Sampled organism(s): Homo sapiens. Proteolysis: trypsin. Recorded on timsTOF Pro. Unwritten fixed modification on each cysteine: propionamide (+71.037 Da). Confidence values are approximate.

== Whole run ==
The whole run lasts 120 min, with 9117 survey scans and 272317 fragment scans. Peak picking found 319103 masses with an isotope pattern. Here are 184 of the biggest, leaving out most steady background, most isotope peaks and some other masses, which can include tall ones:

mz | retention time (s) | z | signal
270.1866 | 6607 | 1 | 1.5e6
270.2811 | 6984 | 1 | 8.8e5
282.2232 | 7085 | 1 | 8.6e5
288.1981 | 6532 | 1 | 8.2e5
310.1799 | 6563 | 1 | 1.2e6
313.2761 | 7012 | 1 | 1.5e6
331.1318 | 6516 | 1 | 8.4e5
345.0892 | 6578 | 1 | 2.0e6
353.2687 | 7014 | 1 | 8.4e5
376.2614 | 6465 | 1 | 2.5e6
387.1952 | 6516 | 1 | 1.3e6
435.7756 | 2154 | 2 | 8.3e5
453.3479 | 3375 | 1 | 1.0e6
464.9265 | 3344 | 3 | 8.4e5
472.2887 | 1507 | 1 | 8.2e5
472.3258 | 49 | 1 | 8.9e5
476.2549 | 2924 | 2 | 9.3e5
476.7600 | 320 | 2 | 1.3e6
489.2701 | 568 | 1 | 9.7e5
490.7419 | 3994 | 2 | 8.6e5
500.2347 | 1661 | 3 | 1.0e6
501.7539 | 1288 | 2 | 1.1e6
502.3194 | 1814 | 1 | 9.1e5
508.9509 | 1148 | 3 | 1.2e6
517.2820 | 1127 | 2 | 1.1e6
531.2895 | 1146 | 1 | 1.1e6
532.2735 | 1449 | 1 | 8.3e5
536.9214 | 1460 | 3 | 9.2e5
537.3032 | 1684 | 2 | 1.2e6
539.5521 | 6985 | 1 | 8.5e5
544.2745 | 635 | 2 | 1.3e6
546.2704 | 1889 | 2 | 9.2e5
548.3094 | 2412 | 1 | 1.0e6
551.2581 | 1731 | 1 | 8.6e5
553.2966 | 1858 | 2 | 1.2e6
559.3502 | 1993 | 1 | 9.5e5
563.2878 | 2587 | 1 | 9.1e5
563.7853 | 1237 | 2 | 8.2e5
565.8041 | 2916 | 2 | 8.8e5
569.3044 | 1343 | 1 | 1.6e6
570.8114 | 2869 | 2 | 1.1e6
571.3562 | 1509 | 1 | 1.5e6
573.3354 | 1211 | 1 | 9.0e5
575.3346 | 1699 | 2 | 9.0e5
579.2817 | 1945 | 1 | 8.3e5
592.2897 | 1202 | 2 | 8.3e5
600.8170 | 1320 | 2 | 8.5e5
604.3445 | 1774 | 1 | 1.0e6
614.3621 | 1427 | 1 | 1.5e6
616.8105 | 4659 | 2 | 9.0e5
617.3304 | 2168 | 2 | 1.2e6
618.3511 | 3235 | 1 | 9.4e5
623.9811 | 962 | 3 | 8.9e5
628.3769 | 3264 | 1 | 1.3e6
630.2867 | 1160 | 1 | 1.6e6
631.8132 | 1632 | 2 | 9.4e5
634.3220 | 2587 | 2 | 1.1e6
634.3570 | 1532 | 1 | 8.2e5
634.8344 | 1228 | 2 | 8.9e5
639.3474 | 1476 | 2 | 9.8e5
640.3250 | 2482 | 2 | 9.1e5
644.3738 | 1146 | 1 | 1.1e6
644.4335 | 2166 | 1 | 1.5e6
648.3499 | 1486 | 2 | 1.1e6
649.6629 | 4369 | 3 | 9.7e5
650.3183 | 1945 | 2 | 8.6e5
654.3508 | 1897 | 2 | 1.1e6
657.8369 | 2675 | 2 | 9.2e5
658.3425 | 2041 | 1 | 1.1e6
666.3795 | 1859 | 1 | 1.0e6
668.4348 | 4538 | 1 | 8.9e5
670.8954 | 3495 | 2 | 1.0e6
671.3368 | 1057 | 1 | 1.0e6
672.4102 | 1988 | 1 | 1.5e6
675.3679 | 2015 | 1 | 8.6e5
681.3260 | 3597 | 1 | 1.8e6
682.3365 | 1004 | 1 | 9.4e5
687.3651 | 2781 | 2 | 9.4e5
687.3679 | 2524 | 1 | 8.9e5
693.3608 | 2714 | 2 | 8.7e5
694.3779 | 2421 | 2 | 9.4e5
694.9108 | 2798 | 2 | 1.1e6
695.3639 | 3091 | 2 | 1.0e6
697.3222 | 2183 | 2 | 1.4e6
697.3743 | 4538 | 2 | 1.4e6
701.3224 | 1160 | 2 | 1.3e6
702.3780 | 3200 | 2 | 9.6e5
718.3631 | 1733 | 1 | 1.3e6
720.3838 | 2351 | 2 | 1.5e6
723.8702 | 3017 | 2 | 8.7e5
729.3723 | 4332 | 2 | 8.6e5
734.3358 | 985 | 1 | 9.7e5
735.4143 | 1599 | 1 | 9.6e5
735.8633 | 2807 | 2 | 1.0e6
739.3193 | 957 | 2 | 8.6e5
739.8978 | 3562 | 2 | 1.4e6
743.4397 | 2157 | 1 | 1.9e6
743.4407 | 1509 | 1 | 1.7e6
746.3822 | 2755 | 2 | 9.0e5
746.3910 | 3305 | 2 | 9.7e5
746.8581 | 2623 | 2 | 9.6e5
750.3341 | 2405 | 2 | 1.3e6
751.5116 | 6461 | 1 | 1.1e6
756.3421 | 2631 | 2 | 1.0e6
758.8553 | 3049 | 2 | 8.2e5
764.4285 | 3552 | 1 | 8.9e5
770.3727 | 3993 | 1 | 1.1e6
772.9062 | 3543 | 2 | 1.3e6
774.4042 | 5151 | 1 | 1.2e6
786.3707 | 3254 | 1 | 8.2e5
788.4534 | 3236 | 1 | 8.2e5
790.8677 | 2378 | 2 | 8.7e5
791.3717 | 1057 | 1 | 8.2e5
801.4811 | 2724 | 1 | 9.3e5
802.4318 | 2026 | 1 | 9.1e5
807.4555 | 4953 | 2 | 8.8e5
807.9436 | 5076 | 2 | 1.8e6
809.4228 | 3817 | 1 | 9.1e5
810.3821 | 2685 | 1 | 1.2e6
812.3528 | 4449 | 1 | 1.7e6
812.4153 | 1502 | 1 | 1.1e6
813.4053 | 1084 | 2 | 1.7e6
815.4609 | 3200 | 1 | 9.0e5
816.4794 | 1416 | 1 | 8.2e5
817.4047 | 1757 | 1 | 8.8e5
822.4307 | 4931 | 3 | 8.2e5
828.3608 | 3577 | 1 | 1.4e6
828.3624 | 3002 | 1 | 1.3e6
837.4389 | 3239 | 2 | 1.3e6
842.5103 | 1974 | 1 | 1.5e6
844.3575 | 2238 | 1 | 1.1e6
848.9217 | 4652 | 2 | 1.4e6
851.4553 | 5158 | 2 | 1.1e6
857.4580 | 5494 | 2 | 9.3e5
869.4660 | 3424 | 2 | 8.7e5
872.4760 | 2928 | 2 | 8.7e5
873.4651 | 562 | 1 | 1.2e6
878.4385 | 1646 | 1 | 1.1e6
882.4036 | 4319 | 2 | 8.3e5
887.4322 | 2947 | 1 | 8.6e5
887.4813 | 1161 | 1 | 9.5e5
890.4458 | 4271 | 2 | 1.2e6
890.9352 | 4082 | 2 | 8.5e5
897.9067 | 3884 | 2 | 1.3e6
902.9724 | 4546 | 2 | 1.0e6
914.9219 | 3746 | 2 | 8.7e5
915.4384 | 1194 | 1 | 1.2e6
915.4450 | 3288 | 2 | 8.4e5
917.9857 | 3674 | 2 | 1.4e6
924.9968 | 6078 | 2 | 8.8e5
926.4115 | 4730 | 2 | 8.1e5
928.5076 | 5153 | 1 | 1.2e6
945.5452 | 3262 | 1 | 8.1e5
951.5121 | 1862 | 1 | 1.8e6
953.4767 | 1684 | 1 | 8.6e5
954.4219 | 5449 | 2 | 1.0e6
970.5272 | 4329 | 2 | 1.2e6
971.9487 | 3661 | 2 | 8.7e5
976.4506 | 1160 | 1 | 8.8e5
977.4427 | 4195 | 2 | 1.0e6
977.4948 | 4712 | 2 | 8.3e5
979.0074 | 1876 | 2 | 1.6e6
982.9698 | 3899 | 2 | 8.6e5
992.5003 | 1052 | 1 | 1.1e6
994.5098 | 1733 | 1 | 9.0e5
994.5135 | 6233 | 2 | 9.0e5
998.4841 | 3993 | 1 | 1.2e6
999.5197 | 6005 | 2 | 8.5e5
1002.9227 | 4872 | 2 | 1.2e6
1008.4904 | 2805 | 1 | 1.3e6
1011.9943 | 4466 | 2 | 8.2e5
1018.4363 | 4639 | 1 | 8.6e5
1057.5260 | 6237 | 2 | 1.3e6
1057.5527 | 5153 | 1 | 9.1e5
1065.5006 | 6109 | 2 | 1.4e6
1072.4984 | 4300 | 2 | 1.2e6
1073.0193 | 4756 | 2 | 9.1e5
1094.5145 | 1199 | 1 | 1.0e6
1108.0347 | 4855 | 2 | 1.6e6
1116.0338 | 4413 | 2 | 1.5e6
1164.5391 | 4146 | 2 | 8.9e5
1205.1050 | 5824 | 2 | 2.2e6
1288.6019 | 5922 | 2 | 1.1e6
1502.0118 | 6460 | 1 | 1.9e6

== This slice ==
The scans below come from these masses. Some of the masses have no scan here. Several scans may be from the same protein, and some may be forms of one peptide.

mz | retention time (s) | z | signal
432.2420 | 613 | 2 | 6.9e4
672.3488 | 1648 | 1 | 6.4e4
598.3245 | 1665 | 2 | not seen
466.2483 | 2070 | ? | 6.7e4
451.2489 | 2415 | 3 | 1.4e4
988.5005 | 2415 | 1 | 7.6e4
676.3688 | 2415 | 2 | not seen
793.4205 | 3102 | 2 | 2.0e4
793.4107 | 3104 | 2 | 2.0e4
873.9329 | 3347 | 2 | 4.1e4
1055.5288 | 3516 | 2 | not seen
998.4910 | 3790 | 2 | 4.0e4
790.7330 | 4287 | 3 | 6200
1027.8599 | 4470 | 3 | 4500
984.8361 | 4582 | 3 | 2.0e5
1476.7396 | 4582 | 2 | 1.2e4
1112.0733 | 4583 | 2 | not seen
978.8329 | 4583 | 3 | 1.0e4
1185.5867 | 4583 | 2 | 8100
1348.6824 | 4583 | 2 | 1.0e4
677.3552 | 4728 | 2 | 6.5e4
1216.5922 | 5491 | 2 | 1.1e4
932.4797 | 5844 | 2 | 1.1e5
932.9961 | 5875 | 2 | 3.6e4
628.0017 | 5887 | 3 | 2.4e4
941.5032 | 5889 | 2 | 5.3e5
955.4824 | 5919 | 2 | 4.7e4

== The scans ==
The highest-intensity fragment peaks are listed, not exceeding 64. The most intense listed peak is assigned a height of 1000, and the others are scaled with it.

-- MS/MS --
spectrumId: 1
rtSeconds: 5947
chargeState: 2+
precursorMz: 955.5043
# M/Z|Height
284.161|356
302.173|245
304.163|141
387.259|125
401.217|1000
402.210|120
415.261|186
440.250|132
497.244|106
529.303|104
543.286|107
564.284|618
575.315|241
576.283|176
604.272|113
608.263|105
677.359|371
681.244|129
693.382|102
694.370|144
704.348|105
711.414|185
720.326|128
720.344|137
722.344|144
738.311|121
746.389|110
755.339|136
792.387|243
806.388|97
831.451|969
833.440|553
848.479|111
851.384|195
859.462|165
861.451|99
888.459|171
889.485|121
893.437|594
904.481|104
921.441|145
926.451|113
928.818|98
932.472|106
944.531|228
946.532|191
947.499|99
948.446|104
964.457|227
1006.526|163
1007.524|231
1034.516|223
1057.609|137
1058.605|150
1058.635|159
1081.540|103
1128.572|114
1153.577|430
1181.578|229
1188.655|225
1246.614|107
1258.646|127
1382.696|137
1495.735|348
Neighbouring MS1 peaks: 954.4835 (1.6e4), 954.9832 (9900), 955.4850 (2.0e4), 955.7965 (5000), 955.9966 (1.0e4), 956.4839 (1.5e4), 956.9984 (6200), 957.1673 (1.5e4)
Plausible peptides: {"STLINS(fo)LFLTDLYPER": "high, 85%"}
Source protein: Septin-2 (SEPTIN2, Q15019)
Assignments: 284.161 is b3-H2O+, 302.173 is b3+, 304.163 is y2+, 387.259 is a4+, 401.217 is y3+, 415.261 is b4+, 529.303 is b5+, 564.284 is y4+, 677.359 is y5+, 792.387 is y6+, 861.451 is y14++, 893.437 is y7+, 904.481 is b8+, 1006.526 is y8+, 1153.577 is y9+, 1495.735 is y12+

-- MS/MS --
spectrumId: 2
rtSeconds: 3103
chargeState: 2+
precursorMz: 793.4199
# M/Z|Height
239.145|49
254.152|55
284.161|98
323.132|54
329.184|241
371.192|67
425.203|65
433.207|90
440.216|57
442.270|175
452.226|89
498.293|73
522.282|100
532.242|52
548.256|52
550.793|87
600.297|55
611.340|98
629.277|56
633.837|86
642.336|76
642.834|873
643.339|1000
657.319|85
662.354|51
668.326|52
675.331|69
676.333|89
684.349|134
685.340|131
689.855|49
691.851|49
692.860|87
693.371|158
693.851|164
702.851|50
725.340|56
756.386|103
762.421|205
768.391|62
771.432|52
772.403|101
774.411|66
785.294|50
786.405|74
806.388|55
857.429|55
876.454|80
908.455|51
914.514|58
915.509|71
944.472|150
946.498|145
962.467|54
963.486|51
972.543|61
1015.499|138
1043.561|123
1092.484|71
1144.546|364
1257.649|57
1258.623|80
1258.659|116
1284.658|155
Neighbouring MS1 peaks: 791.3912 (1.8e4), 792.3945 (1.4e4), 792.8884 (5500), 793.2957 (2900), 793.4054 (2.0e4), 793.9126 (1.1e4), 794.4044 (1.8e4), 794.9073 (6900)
Plausible peptides: no reliable match

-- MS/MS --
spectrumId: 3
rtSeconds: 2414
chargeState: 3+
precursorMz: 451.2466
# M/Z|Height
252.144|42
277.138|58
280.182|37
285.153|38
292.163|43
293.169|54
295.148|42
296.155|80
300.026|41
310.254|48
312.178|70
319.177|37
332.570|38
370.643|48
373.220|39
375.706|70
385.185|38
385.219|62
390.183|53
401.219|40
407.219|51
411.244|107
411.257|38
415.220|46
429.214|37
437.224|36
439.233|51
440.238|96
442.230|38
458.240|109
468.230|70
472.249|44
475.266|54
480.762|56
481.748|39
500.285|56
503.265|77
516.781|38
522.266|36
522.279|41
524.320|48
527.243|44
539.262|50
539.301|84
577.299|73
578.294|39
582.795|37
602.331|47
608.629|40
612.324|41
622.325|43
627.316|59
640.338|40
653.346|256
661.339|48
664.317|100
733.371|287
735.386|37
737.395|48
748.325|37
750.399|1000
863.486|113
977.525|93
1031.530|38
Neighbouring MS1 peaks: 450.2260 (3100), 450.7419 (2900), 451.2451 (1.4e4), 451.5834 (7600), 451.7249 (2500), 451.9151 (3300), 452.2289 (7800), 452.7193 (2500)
Plausible peptides: {"VGFANLPNQVHR": "very high, 99%"}
Source protein: Septin-2 (SEPTIN2, Q15019)
Assignments: 295.148 is y2-NH3+, 312.178 is y2+, 375.706 is y6++, 411.244 is y3+, 439.233 is int NLPN, 480.762 is y8-NH3++, 522.279 is y4-NH3+, 539.301 is y4+, 602.331 is b6+, 653.346 is y5+, 733.371 is y6-NH3+, 750.399 is y6+, 863.486 is y7+, 977.525 is y8+, 1031.530 is y9-NH3+

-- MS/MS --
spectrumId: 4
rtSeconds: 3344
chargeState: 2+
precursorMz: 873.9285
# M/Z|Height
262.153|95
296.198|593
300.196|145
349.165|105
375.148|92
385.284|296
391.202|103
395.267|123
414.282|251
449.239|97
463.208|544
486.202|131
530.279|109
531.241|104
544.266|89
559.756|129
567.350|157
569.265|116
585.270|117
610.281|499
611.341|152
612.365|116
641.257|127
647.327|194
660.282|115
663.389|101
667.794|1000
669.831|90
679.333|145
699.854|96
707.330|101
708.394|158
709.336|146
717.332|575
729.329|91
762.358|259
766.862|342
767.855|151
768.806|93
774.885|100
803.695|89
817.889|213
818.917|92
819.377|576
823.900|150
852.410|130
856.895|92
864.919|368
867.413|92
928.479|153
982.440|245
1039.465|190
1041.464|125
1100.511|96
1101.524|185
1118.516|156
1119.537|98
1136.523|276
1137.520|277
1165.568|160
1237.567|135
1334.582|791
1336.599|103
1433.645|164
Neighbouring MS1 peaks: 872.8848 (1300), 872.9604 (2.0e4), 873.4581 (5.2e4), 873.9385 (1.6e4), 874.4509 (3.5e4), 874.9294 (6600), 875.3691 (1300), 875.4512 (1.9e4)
Plausible peptides: {"LTVVD(-h2o)TPGYGDAINCR": "high, 85%", "LTVVDT(-h2o)PGYGDAINCR": "very low, 5%"}
Source protein: Septin-2 (SEPTIN2, Q15019)
Assignments (best match): 296.198 is b3-H2O+, 349.165 is y2+, 395.267 is b4-H2O+, 463.208 is y3+, 559.756 is y10-H2O++, 610.281 is y11-H2O++, 611.341 is b6+, 647.327 is y5+, 667.794 is y12++, 708.394 is b7+, 717.332 is y13++, 762.358 is y6+, 766.862 is y14++, 819.377 is y7+, 864.919 is p-H2O++, 928.479 is b9+, 982.440 is y8+, 1039.465 is y9+, 1118.516 is y10-H2O+, 1136.523 is y10+, 1137.520 is y10+ iso1, 1237.567 is y11+, 1334.582 is y12+, 1433.645 is y13+

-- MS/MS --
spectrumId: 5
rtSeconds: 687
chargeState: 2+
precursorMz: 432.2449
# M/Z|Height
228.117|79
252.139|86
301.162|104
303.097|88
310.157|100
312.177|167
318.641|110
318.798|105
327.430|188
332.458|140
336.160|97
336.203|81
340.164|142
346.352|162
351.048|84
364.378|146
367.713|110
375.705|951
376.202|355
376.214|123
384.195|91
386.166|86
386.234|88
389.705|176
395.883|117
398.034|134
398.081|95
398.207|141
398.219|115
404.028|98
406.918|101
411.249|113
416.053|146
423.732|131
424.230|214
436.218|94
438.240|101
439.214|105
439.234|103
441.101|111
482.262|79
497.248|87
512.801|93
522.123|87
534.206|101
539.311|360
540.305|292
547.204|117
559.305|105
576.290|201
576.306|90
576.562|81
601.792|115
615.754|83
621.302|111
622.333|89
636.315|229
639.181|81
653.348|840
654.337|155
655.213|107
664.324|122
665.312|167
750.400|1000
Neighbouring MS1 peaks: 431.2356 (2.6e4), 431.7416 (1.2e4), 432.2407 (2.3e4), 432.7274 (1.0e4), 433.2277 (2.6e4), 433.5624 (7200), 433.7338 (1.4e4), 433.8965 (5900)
Relative to scan 3, the neutral mass is about 488.24 Da lighter. Shared peaks include scan 3's y2+, y3+, y4+, y5+, y6+ and y6++.
Plausible peptides: {"LPNQVHR": "very high, 99%"}
Source protein: Septin-2 (SEPTIN2, Q15019) (or a close relative)
Assignments: 312.177 is y2+, 340.164 is int PNQ, 375.705 is y6++, 411.249 is y3+, 423.732 is p-NH3++, 436.218 is b4-NH3+, 439.234 is int PNQV, 539.311 is y4+, 576.290 is int PNQVH, 636.315 is y5-NH3+, 653.348 is y5+, 750.400 is y6+

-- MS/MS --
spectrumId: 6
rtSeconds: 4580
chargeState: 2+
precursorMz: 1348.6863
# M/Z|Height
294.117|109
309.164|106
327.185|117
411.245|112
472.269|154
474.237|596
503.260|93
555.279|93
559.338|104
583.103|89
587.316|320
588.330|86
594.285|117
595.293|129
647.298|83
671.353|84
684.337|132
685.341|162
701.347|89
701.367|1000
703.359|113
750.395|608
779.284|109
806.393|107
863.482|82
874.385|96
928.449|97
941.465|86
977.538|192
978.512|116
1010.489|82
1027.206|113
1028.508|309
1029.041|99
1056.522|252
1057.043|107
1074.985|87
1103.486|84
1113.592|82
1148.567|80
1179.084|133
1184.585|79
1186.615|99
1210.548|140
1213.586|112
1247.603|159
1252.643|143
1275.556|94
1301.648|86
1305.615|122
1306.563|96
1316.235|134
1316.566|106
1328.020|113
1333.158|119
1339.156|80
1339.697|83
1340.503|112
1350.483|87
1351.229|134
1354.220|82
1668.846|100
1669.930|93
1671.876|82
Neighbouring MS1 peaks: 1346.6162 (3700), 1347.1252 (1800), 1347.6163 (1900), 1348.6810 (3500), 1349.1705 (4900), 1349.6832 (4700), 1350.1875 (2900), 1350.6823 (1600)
Compared with scan 3, this peptide measures about 1344.64 Da heavier. Recurring here: scan 3's y3+, y6+, y7+ and y8+.
Plausible peptides: {"PTQFINPETPGYVGFANLPNQVHR": "high, 90%"}
Source protein: Septin-2 (SEPTIN2, Q15019)
Assignments: 411.245 is y3+, 474.237 is b4+, 503.260 is int QFIN, 587.316 is b5+, 684.337 is b6-NH3+, 701.367 is b6+, 750.395 is y6+, 863.482 is y7+, 941.465 is y17-NH3++, 977.538 is y8+, 1010.489 is b9-H2O+, 1028.508 is b9+, 1252.643 is y11+, 1339.697 is p-H2O++, 1668.846 is y15+

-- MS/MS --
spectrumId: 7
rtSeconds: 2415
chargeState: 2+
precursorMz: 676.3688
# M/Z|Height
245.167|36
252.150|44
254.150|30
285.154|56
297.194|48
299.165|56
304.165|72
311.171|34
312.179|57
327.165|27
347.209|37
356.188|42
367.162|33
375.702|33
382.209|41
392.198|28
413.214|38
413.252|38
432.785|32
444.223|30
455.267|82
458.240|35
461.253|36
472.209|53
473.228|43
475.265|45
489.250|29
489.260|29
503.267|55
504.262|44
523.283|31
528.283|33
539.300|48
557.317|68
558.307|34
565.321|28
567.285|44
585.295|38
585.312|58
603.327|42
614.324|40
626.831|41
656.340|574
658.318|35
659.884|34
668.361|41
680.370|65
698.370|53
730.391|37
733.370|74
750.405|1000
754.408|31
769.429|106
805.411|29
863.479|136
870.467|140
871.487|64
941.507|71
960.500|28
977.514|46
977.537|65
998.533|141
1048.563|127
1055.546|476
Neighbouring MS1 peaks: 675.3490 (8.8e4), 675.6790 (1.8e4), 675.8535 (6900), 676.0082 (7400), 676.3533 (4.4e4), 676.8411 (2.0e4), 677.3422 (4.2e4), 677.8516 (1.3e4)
The same neutral mass as scan 3, in a different charge state and at about the same time. Recurring here: that scan's y2+, y4+, y6+, y6++, y7+ and y8+.
Plausible peptides: {"VGFANLPNQVHR": "very high, 99%"}
Source protein: Septin-2 (SEPTIN2, Q15019)
Assignments: 304.165 is b3+, 312.179 is y2+, 375.702 is y6++, 461.253 is a5+, 489.250 is b5+, 489.260 is y8++, 539.300 is y4+, 585.295 is b6-NH3+, 626.831 is y11++, 733.370 is y6-NH3+, 750.405 is y6+, 863.479 is y7+, 960.500 is y8-NH3+, 977.537 is y8+, 1048.563 is y9+

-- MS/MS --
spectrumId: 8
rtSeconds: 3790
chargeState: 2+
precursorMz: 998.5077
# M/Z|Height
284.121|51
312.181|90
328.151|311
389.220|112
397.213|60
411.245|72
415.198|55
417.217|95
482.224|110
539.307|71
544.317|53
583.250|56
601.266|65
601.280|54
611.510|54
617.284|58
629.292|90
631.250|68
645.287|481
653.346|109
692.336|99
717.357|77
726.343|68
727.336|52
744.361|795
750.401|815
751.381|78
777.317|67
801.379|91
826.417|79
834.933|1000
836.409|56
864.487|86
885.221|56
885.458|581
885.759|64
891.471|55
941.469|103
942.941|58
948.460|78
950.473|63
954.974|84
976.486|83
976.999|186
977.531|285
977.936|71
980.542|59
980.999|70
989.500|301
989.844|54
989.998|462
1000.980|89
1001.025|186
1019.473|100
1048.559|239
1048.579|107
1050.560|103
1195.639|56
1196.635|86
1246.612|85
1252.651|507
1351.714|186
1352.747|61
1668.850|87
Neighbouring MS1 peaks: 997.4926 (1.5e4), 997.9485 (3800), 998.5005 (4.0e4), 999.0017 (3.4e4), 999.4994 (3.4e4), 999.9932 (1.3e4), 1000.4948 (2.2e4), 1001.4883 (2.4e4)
Against scan 7, this peptide measures about 644.28 Da heavier. Shared peaks include scan 7's y2+, y4+, y6+, y8+ and y9+. Shifted by that mass: that scan's b3+ to 948.460 (b9+ here).
Plausible peptides: {"PETPGYVGFANLPNQVHR": "very high, 99%"}
Source protein: Septin-2 (SEPTIN2, Q15019)
Assignments: 312.181 is y2+, 328.151 is b3+, 411.245 is y3+, 482.224 is b5+, 539.307 is y4+, 645.287 is b6+, 653.346 is y5+, 726.343 is b7-H2O+, 744.361 is b7+, 750.401 is y6+, 801.379 is b8+, 826.417 is y15-NH3++, 834.933 is y15++, 885.458 is y16++, 941.469 is y17-NH3++, 948.460 is b9+, 977.531 is y8+, 989.500 is p-H2O++, 989.998 is p-NH3++, 1019.473 is b10+, 1048.559 is y9+, 1195.639 is y10+, 1246.612 is b12+, 1252.651 is y11+, 1351.714 is y12+, 1668.850 is y15+

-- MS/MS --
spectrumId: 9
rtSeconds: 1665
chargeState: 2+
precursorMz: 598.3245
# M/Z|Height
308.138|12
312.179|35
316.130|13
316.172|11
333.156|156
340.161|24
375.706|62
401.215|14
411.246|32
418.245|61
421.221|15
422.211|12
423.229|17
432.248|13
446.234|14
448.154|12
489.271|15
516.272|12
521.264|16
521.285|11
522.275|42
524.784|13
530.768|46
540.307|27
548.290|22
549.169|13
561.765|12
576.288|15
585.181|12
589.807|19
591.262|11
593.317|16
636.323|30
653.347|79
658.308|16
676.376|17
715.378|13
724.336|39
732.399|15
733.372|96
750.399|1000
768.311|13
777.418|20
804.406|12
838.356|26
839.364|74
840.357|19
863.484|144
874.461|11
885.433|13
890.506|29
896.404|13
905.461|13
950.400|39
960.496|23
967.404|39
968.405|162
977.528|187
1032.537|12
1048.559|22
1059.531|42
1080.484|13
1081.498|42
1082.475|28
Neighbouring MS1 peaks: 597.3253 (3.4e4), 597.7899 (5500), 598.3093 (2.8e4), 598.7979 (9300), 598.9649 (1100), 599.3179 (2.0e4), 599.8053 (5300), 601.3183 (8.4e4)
Compared with scan 3, the neutral mass is about 156.08 Da lighter. Shared peaks include scan 3's y2+, y3+, y5+, y6+, y6++, y7+ and y8+.
Plausible peptides: {"FANLPNQVHR": "very high, 99%"}
Source protein: Septin-2 (SEPTIN2, Q15019)
Assignments: 312.179 is y2+, 316.130 is b3-NH3+, 333.156 is b3+, 340.161 is int PNQ, 375.706 is y6++, 411.246 is y3+, 418.245 is a4+, 432.248 is y7++, 446.234 is b4+, 489.271 is y8++, 516.272 is y9-NH3++, 522.275 is y4-NH3+, 524.784 is y9++, 576.288 is int PNQVH, 589.807 is p-NH3++, 636.323 is y5-NH3+, 653.347 is y5+, 733.372 is y6-NH3+, 750.399 is y6+, 863.484 is y7+, 960.496 is y8-NH3+, 977.528 is y8+, 1048.559 is y9+

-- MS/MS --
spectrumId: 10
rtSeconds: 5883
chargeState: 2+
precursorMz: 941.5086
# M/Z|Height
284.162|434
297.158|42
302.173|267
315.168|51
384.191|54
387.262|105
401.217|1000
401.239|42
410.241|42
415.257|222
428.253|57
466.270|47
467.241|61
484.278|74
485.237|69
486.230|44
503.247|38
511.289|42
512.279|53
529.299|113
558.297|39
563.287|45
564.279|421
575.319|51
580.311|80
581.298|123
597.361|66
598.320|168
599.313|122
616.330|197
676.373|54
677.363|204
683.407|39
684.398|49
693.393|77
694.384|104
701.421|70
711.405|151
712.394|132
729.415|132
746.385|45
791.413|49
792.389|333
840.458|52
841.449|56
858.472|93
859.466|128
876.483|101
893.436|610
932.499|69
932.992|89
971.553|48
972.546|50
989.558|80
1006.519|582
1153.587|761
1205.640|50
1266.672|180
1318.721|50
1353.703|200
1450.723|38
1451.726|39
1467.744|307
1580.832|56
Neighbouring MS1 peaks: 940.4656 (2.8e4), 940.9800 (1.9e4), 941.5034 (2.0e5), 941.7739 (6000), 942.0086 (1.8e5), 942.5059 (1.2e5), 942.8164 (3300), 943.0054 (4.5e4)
Compared with scan 1, this peptide measures about 27.99 Da lighter. Recurring here: that scan's b5+, y3+, y4+, y5+, y6+, y7+, y8+ and y9+. Moved by the same mass: scan 1's b8+ to 876.483, y12+ to 1467.744.
Plausible peptides: {"STLINSLFLTDLYPER": "very high, 99%"}
Source protein: Septin-2 (SEPTIN2, Q15019)
Assignments: 284.162 is b3-H2O+, 297.158 is int INS-H2O, 302.173 is b3+, 315.168 is int INS, 384.191 is y3-NH3+, 387.262 is a4+, 401.217 is y3+, 415.257 is b4+, 428.253 is int LINS, 503.247 is int LYPE, 511.289 is b5-H2O+, 529.299 is b5+, 564.279 is y4+, 598.320 is b6-H2O+, 616.330 is b6+, 677.363 is y5+, 701.421 is a7+, 711.405 is b7-H2O+, 712.394 is b7-NH3+, 729.415 is b7+, 792.389 is y6+, 858.472 is b8-H2O+, 876.483 is b8+, 893.436 is y7+, 932.499 is p-H2O++, 932.992 is p-NH3++, 971.553 is b9-H2O+, 972.546 is b9-NH3+, 989.558 is b9+, 1006.519 is y8+, 1153.587 is y9+, 1205.640 is b11+, 1266.672 is y10+, 1318.721 is b12+, 1353.703 is y11+, 1450.723 is y12-NH3+, 1451.726 is y12-NH3+ iso1, 1467.744 is y12+, 1580.832 is y13+

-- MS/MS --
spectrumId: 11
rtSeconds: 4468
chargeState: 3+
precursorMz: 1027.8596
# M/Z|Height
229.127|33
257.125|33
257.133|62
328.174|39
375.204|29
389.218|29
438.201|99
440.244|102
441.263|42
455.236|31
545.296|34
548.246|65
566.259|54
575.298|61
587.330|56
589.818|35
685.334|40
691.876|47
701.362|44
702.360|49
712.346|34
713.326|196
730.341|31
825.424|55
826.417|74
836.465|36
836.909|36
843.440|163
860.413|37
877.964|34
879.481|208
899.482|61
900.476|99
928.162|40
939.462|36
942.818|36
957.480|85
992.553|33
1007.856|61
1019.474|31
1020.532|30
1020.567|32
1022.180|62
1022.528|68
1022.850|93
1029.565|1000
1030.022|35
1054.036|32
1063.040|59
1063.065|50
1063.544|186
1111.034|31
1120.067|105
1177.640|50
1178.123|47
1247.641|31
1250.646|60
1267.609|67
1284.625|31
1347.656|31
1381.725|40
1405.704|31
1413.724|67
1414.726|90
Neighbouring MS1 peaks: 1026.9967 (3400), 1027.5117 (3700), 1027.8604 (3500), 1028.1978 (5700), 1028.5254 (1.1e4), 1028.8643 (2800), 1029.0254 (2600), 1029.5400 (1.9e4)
Plausible peptides: {"QQPTQFINPETPGYVGFANLPNQVHR(cit)K": "very low, 20%", "QQPTQFINPETPGYVGFANLPN(deam)QVHRK": "very low, 15%"}
Source protein: Septin-2 (SEPTIN2, Q15019), if the peptide is right
Assignments (best match): 229.127 is a2+, 257.125 is b2+, 375.204 is int FIN, 389.218 is int QFI, 438.201 is b4-NH3+, 440.244 is y7++, 441.263 is y3+, 545.296 is y9-NH3++, 566.259 is b5-NH3+, 701.362 is int PTQFIN, 702.360 is a6+, 712.346 is b6-H2O+, 713.326 is b6-NH3+, 730.341 is b6+, 825.424 is b7-H2O+, 826.417 is b7-NH3+, 843.440 is b7+, 879.481 is y7+, 899.482 is y16++, 939.462 is b8-H2O+, 957.480 is b8+, 992.553 is y8+, 1022.180 is p-NH3+++, 1054.036 is y19-H2O++, 1063.040 is y19++, 1120.067 is y20++, 1177.640 is y10+, 1267.609 is b11-NH3+, 1284.625 is b11+, 1381.725 is y12+

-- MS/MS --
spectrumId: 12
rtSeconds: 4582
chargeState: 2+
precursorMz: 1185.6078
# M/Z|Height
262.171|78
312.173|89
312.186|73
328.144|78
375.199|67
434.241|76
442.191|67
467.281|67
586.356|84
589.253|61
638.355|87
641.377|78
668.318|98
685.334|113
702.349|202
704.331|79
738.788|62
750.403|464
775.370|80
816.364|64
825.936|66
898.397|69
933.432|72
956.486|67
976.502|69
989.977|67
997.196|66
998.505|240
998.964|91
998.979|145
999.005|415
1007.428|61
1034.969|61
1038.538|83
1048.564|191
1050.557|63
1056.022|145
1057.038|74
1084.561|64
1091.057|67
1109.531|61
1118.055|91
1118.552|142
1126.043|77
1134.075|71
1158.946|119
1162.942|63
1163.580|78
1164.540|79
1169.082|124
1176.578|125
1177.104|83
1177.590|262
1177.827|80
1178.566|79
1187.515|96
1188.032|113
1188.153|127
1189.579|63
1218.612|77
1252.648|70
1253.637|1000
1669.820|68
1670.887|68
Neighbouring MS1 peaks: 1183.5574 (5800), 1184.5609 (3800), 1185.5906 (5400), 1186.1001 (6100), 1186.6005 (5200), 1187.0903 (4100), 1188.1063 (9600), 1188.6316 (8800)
Compared with scan 6, the neutral mass is about 326.16 Da lighter. Recurring here: scan 6's y6+ and y11+. Shifted by that mass: scan 6's b6+ to 375.199 (b3+ here), b9+ to 702.349 (b6+ here).
Plausible peptides: {"FINPETPGYVGFANLPNQVHR": "moderate, 75%"}
Source protein: Septin-2 (SEPTIN2, Q15019), if the peptide is right
Assignments: 312.173 is y2+, 375.199 is b3+, 442.191 is int NPET, 702.349 is b6+, 750.403 is y6+, 989.977 is y18-NH3++, 998.505 is y18++, 999.005 is y18++ iso1, 1048.564 is y9+, 1118.552 is b10+, 1176.578 is p-H2O++, 1177.104 is p-NH3++, 1252.648 is y11+

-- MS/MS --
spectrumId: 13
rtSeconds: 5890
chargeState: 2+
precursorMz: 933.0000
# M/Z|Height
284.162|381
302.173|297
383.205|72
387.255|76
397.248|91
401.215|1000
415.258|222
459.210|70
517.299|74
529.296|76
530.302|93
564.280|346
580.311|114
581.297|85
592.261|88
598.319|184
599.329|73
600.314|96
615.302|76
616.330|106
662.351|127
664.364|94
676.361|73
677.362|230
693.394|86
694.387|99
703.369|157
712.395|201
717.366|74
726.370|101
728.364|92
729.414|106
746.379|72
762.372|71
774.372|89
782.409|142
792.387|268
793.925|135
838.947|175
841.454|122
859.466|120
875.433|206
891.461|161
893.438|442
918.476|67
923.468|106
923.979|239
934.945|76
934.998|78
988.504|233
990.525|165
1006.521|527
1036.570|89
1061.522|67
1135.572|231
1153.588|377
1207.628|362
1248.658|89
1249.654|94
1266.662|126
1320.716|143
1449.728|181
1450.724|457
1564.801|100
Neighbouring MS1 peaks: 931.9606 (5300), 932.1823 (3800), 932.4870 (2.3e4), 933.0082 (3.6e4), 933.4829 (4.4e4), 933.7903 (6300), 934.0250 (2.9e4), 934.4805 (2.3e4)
Plausible peptides: {"STLIN(-nh3)SLFLTDLYPER": "very low, 35%"}
Source protein: Septin-2 (SEPTIN2, Q15019), if the peptide is right
Assignments: 284.162 is b3-H2O+, 302.173 is b3+, 383.205 is y3-H2O+, 397.248 is b4-H2O+, 401.215 is y3+, 415.258 is b4+, 564.280 is y4+, 581.297 is b6-H2O+, 677.362 is y5+, 694.387 is b7-H2O+, 712.395 is b7+, 774.372 is y6-H2O+, 782.409 is y13++, 792.387 is y6+, 838.947 is y14++, 841.454 is b8-H2O+, 859.466 is b8+, 875.433 is y7-H2O+, 893.438 is y7+, 923.979 is p-H2O++, 988.504 is y8-H2O+, 1006.521 is y8+, 1135.572 is y9-H2O+, 1153.588 is y9+, 1248.658 is y10-H2O+, 1249.654 is y10-NH3+, 1266.662 is y10+, 1450.724 is y12+

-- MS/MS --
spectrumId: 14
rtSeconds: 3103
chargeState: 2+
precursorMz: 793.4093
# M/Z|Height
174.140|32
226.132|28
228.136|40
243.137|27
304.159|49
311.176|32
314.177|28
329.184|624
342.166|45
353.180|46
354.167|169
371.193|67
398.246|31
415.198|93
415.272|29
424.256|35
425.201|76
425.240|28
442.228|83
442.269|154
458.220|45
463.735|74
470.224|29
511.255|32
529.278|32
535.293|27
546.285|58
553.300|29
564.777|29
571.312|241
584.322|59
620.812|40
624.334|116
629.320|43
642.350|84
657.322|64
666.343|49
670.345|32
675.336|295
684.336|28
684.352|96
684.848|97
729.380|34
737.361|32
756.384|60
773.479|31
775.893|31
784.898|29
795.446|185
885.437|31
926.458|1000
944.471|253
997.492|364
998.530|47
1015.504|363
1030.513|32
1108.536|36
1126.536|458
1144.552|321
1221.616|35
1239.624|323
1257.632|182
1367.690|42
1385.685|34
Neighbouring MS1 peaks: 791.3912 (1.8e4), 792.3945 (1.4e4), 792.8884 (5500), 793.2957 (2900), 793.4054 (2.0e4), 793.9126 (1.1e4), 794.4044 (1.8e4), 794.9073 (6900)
Plausible peptides: unknown

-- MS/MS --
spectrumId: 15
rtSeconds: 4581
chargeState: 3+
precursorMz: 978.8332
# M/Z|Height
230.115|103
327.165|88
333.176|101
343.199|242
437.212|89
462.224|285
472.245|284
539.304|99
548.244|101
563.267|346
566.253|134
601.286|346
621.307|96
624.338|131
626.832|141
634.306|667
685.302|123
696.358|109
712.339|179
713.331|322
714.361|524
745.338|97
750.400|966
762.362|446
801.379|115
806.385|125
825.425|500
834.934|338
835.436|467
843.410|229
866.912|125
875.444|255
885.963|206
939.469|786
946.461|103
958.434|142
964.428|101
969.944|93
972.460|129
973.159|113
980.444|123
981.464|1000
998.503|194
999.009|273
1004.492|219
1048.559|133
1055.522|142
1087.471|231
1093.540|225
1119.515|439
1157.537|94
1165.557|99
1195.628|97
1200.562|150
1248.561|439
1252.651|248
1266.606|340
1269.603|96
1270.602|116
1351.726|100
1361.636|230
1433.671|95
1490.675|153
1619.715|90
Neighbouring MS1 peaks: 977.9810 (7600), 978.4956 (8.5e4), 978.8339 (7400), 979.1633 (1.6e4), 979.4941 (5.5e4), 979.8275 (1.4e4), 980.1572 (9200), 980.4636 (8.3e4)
Plausible peptides: {"QQPT(-h2o)QFINPETPGYVGFANLPNQVHR": "very low, 35%"}
Source protein: Septin-2 (SEPTIN2, Q15019), if the peptide is right
Assignments: 437.212 is b4+, 539.304 is y4+, 548.244 is b5-NH3+, 626.832 is y11++, 712.339 is b6+, 750.400 is y6+, 825.425 is b7+, 834.934 is y15++, 835.436 is y15++ iso1, 939.469 is b8+, 973.159 is p-NH3+++, 998.503 is y18++, 999.009 is y18++ iso1, 1048.559 is y9+, 1055.522 is y19++, 1165.557 is b10+, 1195.628 is y10+, 1252.651 is y11+, 1266.606 is b11+, 1351.726 is y12+

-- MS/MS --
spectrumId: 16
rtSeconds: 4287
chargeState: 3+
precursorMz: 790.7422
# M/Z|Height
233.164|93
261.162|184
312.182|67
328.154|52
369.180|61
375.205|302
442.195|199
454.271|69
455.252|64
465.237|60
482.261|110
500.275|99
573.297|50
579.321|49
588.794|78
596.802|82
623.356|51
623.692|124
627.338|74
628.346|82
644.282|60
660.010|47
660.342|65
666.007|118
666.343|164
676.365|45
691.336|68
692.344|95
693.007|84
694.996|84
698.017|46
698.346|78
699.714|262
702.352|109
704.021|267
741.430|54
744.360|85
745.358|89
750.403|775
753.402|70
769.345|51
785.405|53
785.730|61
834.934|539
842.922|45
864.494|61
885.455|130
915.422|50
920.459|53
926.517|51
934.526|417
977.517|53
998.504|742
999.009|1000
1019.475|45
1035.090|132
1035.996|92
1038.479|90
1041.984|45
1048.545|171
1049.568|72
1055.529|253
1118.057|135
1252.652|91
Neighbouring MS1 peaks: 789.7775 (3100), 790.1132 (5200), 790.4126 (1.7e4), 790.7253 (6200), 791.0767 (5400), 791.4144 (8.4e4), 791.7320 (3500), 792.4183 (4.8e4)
Relative to scan 6, this peptide measures about 326.15 Da lighter. Shared peaks include scan 6's y6+, y8+ and y11+. Moved by the same mass: that scan's b5+ to 261.162 (b2+ here), b6+ to 375.205 (b3+ here), b9+ to 702.352 (b6+ here).
Plausible peptides: {"FINPETPGYVGFANLPNQVHR": "very high, 99%"}
Source protein: Septin-2 (SEPTIN2, Q15019)
Assignments: 233.164 is a2+, 261.162 is b2+, 312.182 is y2+, 375.205 is b3+, 442.195 is int NPET, 666.007 is y18+++, 666.343 is y18+++ iso1, 676.365 is y12++, 702.352 is b6+, 704.021 is y19+++, 750.403 is y6+, 834.934 is y15++, 885.455 is y16++, 977.517 is y8+, 998.504 is y18++, 999.009 is y18++ iso1, 1019.475 is b9+, 1048.545 is y9+, 1055.529 is y19++, 1252.652 is y11+

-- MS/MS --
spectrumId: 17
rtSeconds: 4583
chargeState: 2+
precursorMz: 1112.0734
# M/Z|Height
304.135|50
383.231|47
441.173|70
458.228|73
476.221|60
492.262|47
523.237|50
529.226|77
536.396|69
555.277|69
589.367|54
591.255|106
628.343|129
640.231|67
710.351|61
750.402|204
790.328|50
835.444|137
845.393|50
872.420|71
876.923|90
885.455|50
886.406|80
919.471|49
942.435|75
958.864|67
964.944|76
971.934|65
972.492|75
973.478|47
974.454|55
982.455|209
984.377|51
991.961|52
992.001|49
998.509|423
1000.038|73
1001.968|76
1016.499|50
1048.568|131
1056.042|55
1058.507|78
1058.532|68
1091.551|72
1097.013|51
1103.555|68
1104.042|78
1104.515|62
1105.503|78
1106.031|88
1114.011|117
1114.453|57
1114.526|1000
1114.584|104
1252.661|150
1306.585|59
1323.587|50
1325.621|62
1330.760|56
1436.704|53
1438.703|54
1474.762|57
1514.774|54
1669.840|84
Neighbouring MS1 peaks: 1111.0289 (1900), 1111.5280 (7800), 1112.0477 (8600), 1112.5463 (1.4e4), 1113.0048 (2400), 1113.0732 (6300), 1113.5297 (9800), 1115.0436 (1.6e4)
Against scan 16, the neutral mass is about 147.07 Da lighter. Shared peaks include that scan's y6+, y9+, y11+, y16++ and y18++. Moved by the same mass: that scan's b6+ to 555.277 (b5+ here), b9+ to 872.420 (b8+ here).
Plausible peptides: {"INPETPGYVGFANLPNQVHR": "high, 90%"}
Source protein: Septin-2 (SEPTIN2, Q15019)
Assignments: 555.277 is b5+, 750.402 is y6+, 872.420 is b8+, 885.455 is y16++, 998.509 is y18++, 1016.499 is b19-NH3++, 1048.568 is y9+, 1103.555 is p-NH3++, 1252.661 is y11+, 1514.774 is y13+

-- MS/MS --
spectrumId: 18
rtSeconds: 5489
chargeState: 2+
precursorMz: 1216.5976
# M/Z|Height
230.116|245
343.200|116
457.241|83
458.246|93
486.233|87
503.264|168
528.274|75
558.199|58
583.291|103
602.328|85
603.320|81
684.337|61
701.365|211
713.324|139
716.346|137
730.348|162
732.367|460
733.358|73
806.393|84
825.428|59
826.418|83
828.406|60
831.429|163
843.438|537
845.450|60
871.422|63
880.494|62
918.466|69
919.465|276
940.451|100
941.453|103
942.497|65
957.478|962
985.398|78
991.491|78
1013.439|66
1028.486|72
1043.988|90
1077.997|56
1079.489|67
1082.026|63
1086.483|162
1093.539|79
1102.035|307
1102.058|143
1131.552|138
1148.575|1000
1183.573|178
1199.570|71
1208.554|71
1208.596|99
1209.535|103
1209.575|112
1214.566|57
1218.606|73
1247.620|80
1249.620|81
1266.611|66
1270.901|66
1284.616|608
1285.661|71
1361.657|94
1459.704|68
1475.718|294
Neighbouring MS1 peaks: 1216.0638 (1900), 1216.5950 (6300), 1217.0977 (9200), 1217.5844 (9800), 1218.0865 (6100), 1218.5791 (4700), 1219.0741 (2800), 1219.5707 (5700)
Plausible peptides: {"QQPTQFINPETPGYVGFANLPN": "very high, 99%"}
Source protein: Septin-2 (SEPTIN2, Q15019)
Assignments: 230.116 is y2+, 343.200 is y3+, 457.241 is y4+, 503.264 is int QFIN, 528.274 is y5+, 583.291 is b5+, 701.365 is int PTQFIN, 713.324 is b6-NH3+, 730.348 is b6+, 732.367 is y7+, 825.428 is b7-H2O+, 826.418 is b7-NH3+, 831.429 is y8+, 843.438 is b7+, 940.451 is b8-NH3+, 941.453 is b8-NH3+ iso1, 957.478 is b8+, 1131.552 is y11-NH3+, 1148.575 is y11+, 1183.573 is b10+, 1249.620 is y12+, 1266.611 is b11-H2O+, 1284.616 is b11+, 1361.657 is y13-NH3+, 1475.718 is y14+

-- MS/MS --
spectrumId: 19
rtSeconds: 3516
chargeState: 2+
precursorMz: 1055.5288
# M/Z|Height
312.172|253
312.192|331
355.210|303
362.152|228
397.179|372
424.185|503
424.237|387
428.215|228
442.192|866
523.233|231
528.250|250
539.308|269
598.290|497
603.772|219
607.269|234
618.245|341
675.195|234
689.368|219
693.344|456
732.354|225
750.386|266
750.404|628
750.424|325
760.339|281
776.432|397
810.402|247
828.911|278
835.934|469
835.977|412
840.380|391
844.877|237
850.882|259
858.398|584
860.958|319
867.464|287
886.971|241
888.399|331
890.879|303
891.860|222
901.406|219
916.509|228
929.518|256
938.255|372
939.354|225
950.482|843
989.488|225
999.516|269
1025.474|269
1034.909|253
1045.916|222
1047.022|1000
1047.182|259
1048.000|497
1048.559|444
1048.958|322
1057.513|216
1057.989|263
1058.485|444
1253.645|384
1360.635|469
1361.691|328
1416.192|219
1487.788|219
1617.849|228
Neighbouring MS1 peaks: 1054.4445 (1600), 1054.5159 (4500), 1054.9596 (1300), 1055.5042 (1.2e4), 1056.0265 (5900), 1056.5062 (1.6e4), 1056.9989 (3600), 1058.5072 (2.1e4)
Plausible peptides: {"NPETPGYVGFANLPNQVHR": "low, 40%"}
Source protein: Septin-2 (SEPTIN2, Q15019), if the peptide is right
Assignments: 312.172 is y2+, 424.185 is b4-H2O+, 442.192 is b4+, 539.308 is y4+, 750.404 is y6+, 840.380 is b8-H2O+, 858.398 is b8+, 989.488 is y18-H2O++, 1047.022 is p-NH3++, 1048.559 is y9+, 1360.635 is b13+

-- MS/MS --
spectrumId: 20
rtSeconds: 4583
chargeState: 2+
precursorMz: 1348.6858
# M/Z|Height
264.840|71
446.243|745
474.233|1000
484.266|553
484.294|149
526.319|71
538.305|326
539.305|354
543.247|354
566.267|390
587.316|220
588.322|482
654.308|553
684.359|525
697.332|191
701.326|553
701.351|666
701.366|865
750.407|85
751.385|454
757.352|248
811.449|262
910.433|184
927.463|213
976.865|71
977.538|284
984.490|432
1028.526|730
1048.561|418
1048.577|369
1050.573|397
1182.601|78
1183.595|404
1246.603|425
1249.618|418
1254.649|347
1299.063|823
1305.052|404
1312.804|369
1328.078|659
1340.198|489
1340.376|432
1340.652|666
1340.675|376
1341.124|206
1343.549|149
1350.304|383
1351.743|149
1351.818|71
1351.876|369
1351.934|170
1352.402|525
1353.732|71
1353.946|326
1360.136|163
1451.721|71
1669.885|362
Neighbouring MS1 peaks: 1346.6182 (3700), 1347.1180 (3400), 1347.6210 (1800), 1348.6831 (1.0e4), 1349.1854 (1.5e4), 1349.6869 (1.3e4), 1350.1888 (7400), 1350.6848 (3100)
Same precursor as scan 6 and at about the same time. The peaks in common include that scan's b4+, b5+, b6+, b9+, y6+ and y8+.
Plausible peptides: {"PTQFINPETPGYVGFANLPNQVHR": "high, 90%"}
Source protein: Septin-2 (SEPTIN2, Q15019)
Assignments: 446.243 is a4+, 474.233 is b4+, 539.305 is y4+, 587.316 is b5+, 701.366 is b6+, 750.407 is y6+, 910.433 is b8-NH3+, 927.463 is b8+, 977.538 is y8+, 1028.526 is b9+, 1048.561 is y9+, 1182.601 is b11+, 1249.618 is y22++, 1340.198 is p-NH3++, 1351.743 is y12+

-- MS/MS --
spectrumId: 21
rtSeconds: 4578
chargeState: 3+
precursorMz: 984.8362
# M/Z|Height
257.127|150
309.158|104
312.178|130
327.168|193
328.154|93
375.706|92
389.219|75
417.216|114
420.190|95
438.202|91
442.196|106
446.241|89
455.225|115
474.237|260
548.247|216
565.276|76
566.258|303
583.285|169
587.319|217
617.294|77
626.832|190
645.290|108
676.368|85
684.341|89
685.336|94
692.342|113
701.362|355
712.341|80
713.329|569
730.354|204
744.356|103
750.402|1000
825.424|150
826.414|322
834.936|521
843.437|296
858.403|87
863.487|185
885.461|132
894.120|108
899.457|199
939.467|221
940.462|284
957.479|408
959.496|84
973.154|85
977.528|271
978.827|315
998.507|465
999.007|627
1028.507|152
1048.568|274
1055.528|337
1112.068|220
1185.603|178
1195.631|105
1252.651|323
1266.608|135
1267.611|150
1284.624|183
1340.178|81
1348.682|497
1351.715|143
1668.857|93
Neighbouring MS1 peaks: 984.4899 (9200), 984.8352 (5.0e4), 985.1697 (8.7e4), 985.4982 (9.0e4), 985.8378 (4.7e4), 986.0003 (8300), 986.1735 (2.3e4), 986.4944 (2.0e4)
Relative to scan 6, this peptide measures about 256.13 Da heavier. The two peak together, so the shorter may have broken off the longer in the ion source. Recurring here: scan 6's y6+, y7+, y8+, y11+ and y15+. Shifted by that mass: scan 6's b4+ to 730.354 (b6+ here), b5+ to 843.437 (b7+ here), b6+ to 957.479 (b8+ here), b9+ to 1284.624 (b11+ here).
Plausible peptides: {"QQPTQFINPETPGYVGFANLPNQVHR": "very high, 99%"}
Source protein: Septin-2 (SEPTIN2, Q15019)
Assignments: 257.127 is b2+, 309.158 is int QPT-H2O, 312.178 is y2+, 327.168 is int QPT, 375.706 is y6++, 389.219 is int QFI, 417.216 is int PGYV, 438.202 is b4-NH3+, 442.196 is int NPET, 446.241 is int FANL, 455.225 is b4+, 474.237 is int PTQF, 565.276 is b5-H2O+, 566.258 is b5-NH3+, 583.285 is b5+, 587.319 is int PTQFI, 626.832 is y11++, 645.290 is int PETPGY, 676.368 is y12++, 701.362 is int PTQFIN, 712.341 is b6-H2O+, 713.329 is b6-NH3+, 730.354 is b6+, 750.402 is y6+, 825.424 is b7-H2O+, 826.414 is b7-NH3+, 834.936 is y15++, 843.437 is b7+, 863.487 is y7+, 885.461 is y16++, 899.457 is y24+++, 939.467 is b8-H2O+, 940.462 is b8-NH3+, 957.479 is b8+, 977.528 is y8+, 978.827 is p-H2O+++, 998.507 is y18++, 999.007 is y18++ iso1, 1048.568 is y9+, 1055.528 is y19++, 1112.068 is y20++, 1185.603 is y21++, 1195.631 is y10+, 1252.651 is y11+, 1266.608 is b11-H2O+, 1267.611 is b11-H2O+ iso1, 1284.624 is b11+, 1340.178 is y24-NH3++, 1348.682 is y24++, 1351.715 is y12+, 1668.857 is y15+

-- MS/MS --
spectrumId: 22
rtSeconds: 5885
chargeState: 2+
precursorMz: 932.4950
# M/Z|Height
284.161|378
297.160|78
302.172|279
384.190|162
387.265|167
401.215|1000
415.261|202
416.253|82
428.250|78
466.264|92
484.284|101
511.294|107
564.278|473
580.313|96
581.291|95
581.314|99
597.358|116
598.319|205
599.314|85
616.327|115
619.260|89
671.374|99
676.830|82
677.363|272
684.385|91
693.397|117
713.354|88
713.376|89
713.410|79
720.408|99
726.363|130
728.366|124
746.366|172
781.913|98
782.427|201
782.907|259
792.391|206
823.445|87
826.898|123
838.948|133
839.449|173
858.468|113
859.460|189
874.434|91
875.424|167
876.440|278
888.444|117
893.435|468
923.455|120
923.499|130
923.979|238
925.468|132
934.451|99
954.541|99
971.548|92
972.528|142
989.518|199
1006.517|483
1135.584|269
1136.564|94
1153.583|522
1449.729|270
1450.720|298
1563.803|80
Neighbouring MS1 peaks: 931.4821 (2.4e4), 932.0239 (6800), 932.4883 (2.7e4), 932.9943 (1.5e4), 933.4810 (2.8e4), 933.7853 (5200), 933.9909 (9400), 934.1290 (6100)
Against scan 10, this peptide measures about 18.03 Da lighter. The peaks in common include that scan's b4+, y3+, y4+, y5+, y6+, y7+, y8+ and y9+. Moved by the same mass: that scan's b8+ to 858.468, b9+ to 971.548, y12+ to 1449.729.
Plausible peptides: {"STLINS(-h2o)LFLTDLYPER": "high, 85%"}
Source protein: Septin-2 (SEPTIN2, Q15019)
Assignments: 284.161 is b3-H2O+, 302.172 is b3+, 384.190 is y3-NH3+, 401.215 is y3+, 415.261 is b4+, 511.294 is b5-H2O+, 564.278 is y4+, 580.313 is b6-H2O+, 581.291 is b6-NH3+, 598.319 is b6+, 677.363 is y5+, 693.397 is b7-H2O+, 781.913 is y13++, 792.391 is y6+, 858.468 is b8+, 875.424 is y7-H2O+, 893.435 is y7+, 923.499 is p-H2O++, 923.979 is p-NH3++, 954.541 is b9-NH3+, 971.548 is b9+, 1006.517 is y8+, 1135.584 is y9-H2O+, 1136.564 is y9-NH3+, 1153.583 is y9+, 1449.729 is y12+, 1450.720 is y12+ iso1

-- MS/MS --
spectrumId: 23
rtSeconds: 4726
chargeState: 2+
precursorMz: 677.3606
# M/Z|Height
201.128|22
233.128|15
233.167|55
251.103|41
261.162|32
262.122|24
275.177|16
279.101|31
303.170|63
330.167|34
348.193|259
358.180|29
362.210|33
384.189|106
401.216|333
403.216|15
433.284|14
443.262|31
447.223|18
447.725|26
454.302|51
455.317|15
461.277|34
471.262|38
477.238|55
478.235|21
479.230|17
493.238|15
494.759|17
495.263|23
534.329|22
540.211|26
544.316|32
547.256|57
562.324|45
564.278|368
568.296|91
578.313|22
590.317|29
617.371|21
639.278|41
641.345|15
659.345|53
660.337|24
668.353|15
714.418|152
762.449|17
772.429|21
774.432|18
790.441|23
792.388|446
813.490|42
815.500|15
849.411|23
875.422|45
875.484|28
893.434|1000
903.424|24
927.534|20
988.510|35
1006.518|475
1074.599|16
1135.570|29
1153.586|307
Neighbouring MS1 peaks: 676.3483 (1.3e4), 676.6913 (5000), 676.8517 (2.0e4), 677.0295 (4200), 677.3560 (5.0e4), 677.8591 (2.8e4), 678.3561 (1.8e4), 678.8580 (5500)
Relative to scan 10, this peptide measures about 528.30 Da lighter. Shared peaks include scan 10's y3+, y4+, y6+, y7+, y8+ and y9+. Shifted by that mass: that scan's b8+ to 348.193 (b3+ here), b12+ to 790.441 (b7+ here).
Plausible peptides: {"SLFLTDLYPER": "very high, 99%"}
Source protein: Septin-2 (SEPTIN2, Q15019)
Assignments: 233.167 is int LF-CO, 261.162 is int LF, 330.167 is int LTD, 348.193 is b3+, 362.210 is int FLT, 384.189 is y3-NH3+, 401.216 is y3+, 433.284 is a4+, 443.262 is b4-H2O+, 447.223 is y7++, 461.277 is b4+, 477.238 is int FLTD, 494.759 is y8-H2O++, 534.329 is a5+, 544.316 is b5-H2O+, 547.256 is y4-NH3+, 562.324 is b5+, 564.278 is y4+, 568.296 is y9-H2O++, 659.345 is b6-H2O+, 660.337 is y5-NH3+, 668.353 is p-H2O++, 772.429 is b7-H2O+, 790.441 is b7+, 792.388 is y6+, 875.422 is y7-H2O+, 893.434 is y7+, 988.510 is y8-H2O+, 1006.518 is y8+, 1135.570 is y9-H2O+, 1153.586 is y9+

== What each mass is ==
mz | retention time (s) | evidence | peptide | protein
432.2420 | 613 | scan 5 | LPNQVHR | SEPTIN2 (or a close relative)
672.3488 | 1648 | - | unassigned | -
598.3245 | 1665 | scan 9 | FANLPNQVHR | SEPTIN2
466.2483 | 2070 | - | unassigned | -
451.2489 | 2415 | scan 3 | VGFANLPNQVHR | SEPTIN2
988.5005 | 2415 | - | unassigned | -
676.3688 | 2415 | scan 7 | VGFANLPNQVHR | SEPTIN2
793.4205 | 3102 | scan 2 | unassigned | -
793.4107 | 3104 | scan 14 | unassigned | -
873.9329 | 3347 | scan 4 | LTVVD(-h2o)TPGYGDAINCR (site uncertain) | SEPTIN2
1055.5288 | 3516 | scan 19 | NPETPGYVGFANLPNQVHR (only a guess) | SEPTIN2, if the peptide is right
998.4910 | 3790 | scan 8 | PETPGYVGFANLPNQVHR | SEPTIN2
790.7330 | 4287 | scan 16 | FINPETPGYVGFANLPNQVHR | SEPTIN2
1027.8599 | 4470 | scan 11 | QQPTQFINPETPGYVGFANLPNQVHR(cit)K (only a guess) | SEPTIN2, if the peptide is right
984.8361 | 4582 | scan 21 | QQPTQFINPETPGYVGFANLPNQVHR | SEPTIN2
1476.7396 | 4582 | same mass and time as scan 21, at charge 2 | QQPTQFINPETPGYVGFANLPNQVHR | SEPTIN2
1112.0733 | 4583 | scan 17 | INPETPGYVGFANLPNQVHR | SEPTIN2
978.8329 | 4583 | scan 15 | QQPT(-h2o)QFINPETPGYVGFANLPNQVHR (only a guess) | SEPTIN2, if the peptide is right
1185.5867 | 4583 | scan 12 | FINPETPGYVGFANLPNQVHR (uncertain) | SEPTIN2, if the peptide is right
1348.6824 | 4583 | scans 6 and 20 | PTQFINPETPGYVGFANLPNQVHR | SEPTIN2
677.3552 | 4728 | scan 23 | SLFLTDLYPER | SEPTIN2
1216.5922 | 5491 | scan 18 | QQPTQFINPETPGYVGFANLPN | SEPTIN2
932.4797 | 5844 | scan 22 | STLINS(-h2o)LFLTDLYPER | SEPTIN2
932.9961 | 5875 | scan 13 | STLIN(-nh3)SLFLTDLYPER (only a guess) | SEPTIN2, if the peptide is right
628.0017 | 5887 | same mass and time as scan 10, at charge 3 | STLINSLFLTDLYPER | SEPTIN2
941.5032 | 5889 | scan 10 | STLINSLFLTDLYPER | SEPTIN2
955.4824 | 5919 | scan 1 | STLINS(fo)LFLTDLYPER | SEPTIN2

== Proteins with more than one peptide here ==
- Scans 1, 3, 4, 5, 6, 7, 8, 9, 10, 16, 17, 18, 20, 21, 22 and 23: 12 peptides of Septin-2 (SEPTIN2, Q15019). These scans cover residues 4-29, 51-66 and 97-112 of its 361 residues. 1 of the peptides could also come from a close relative. Scans 11, 12, 13, 15 and 19 may belong here too.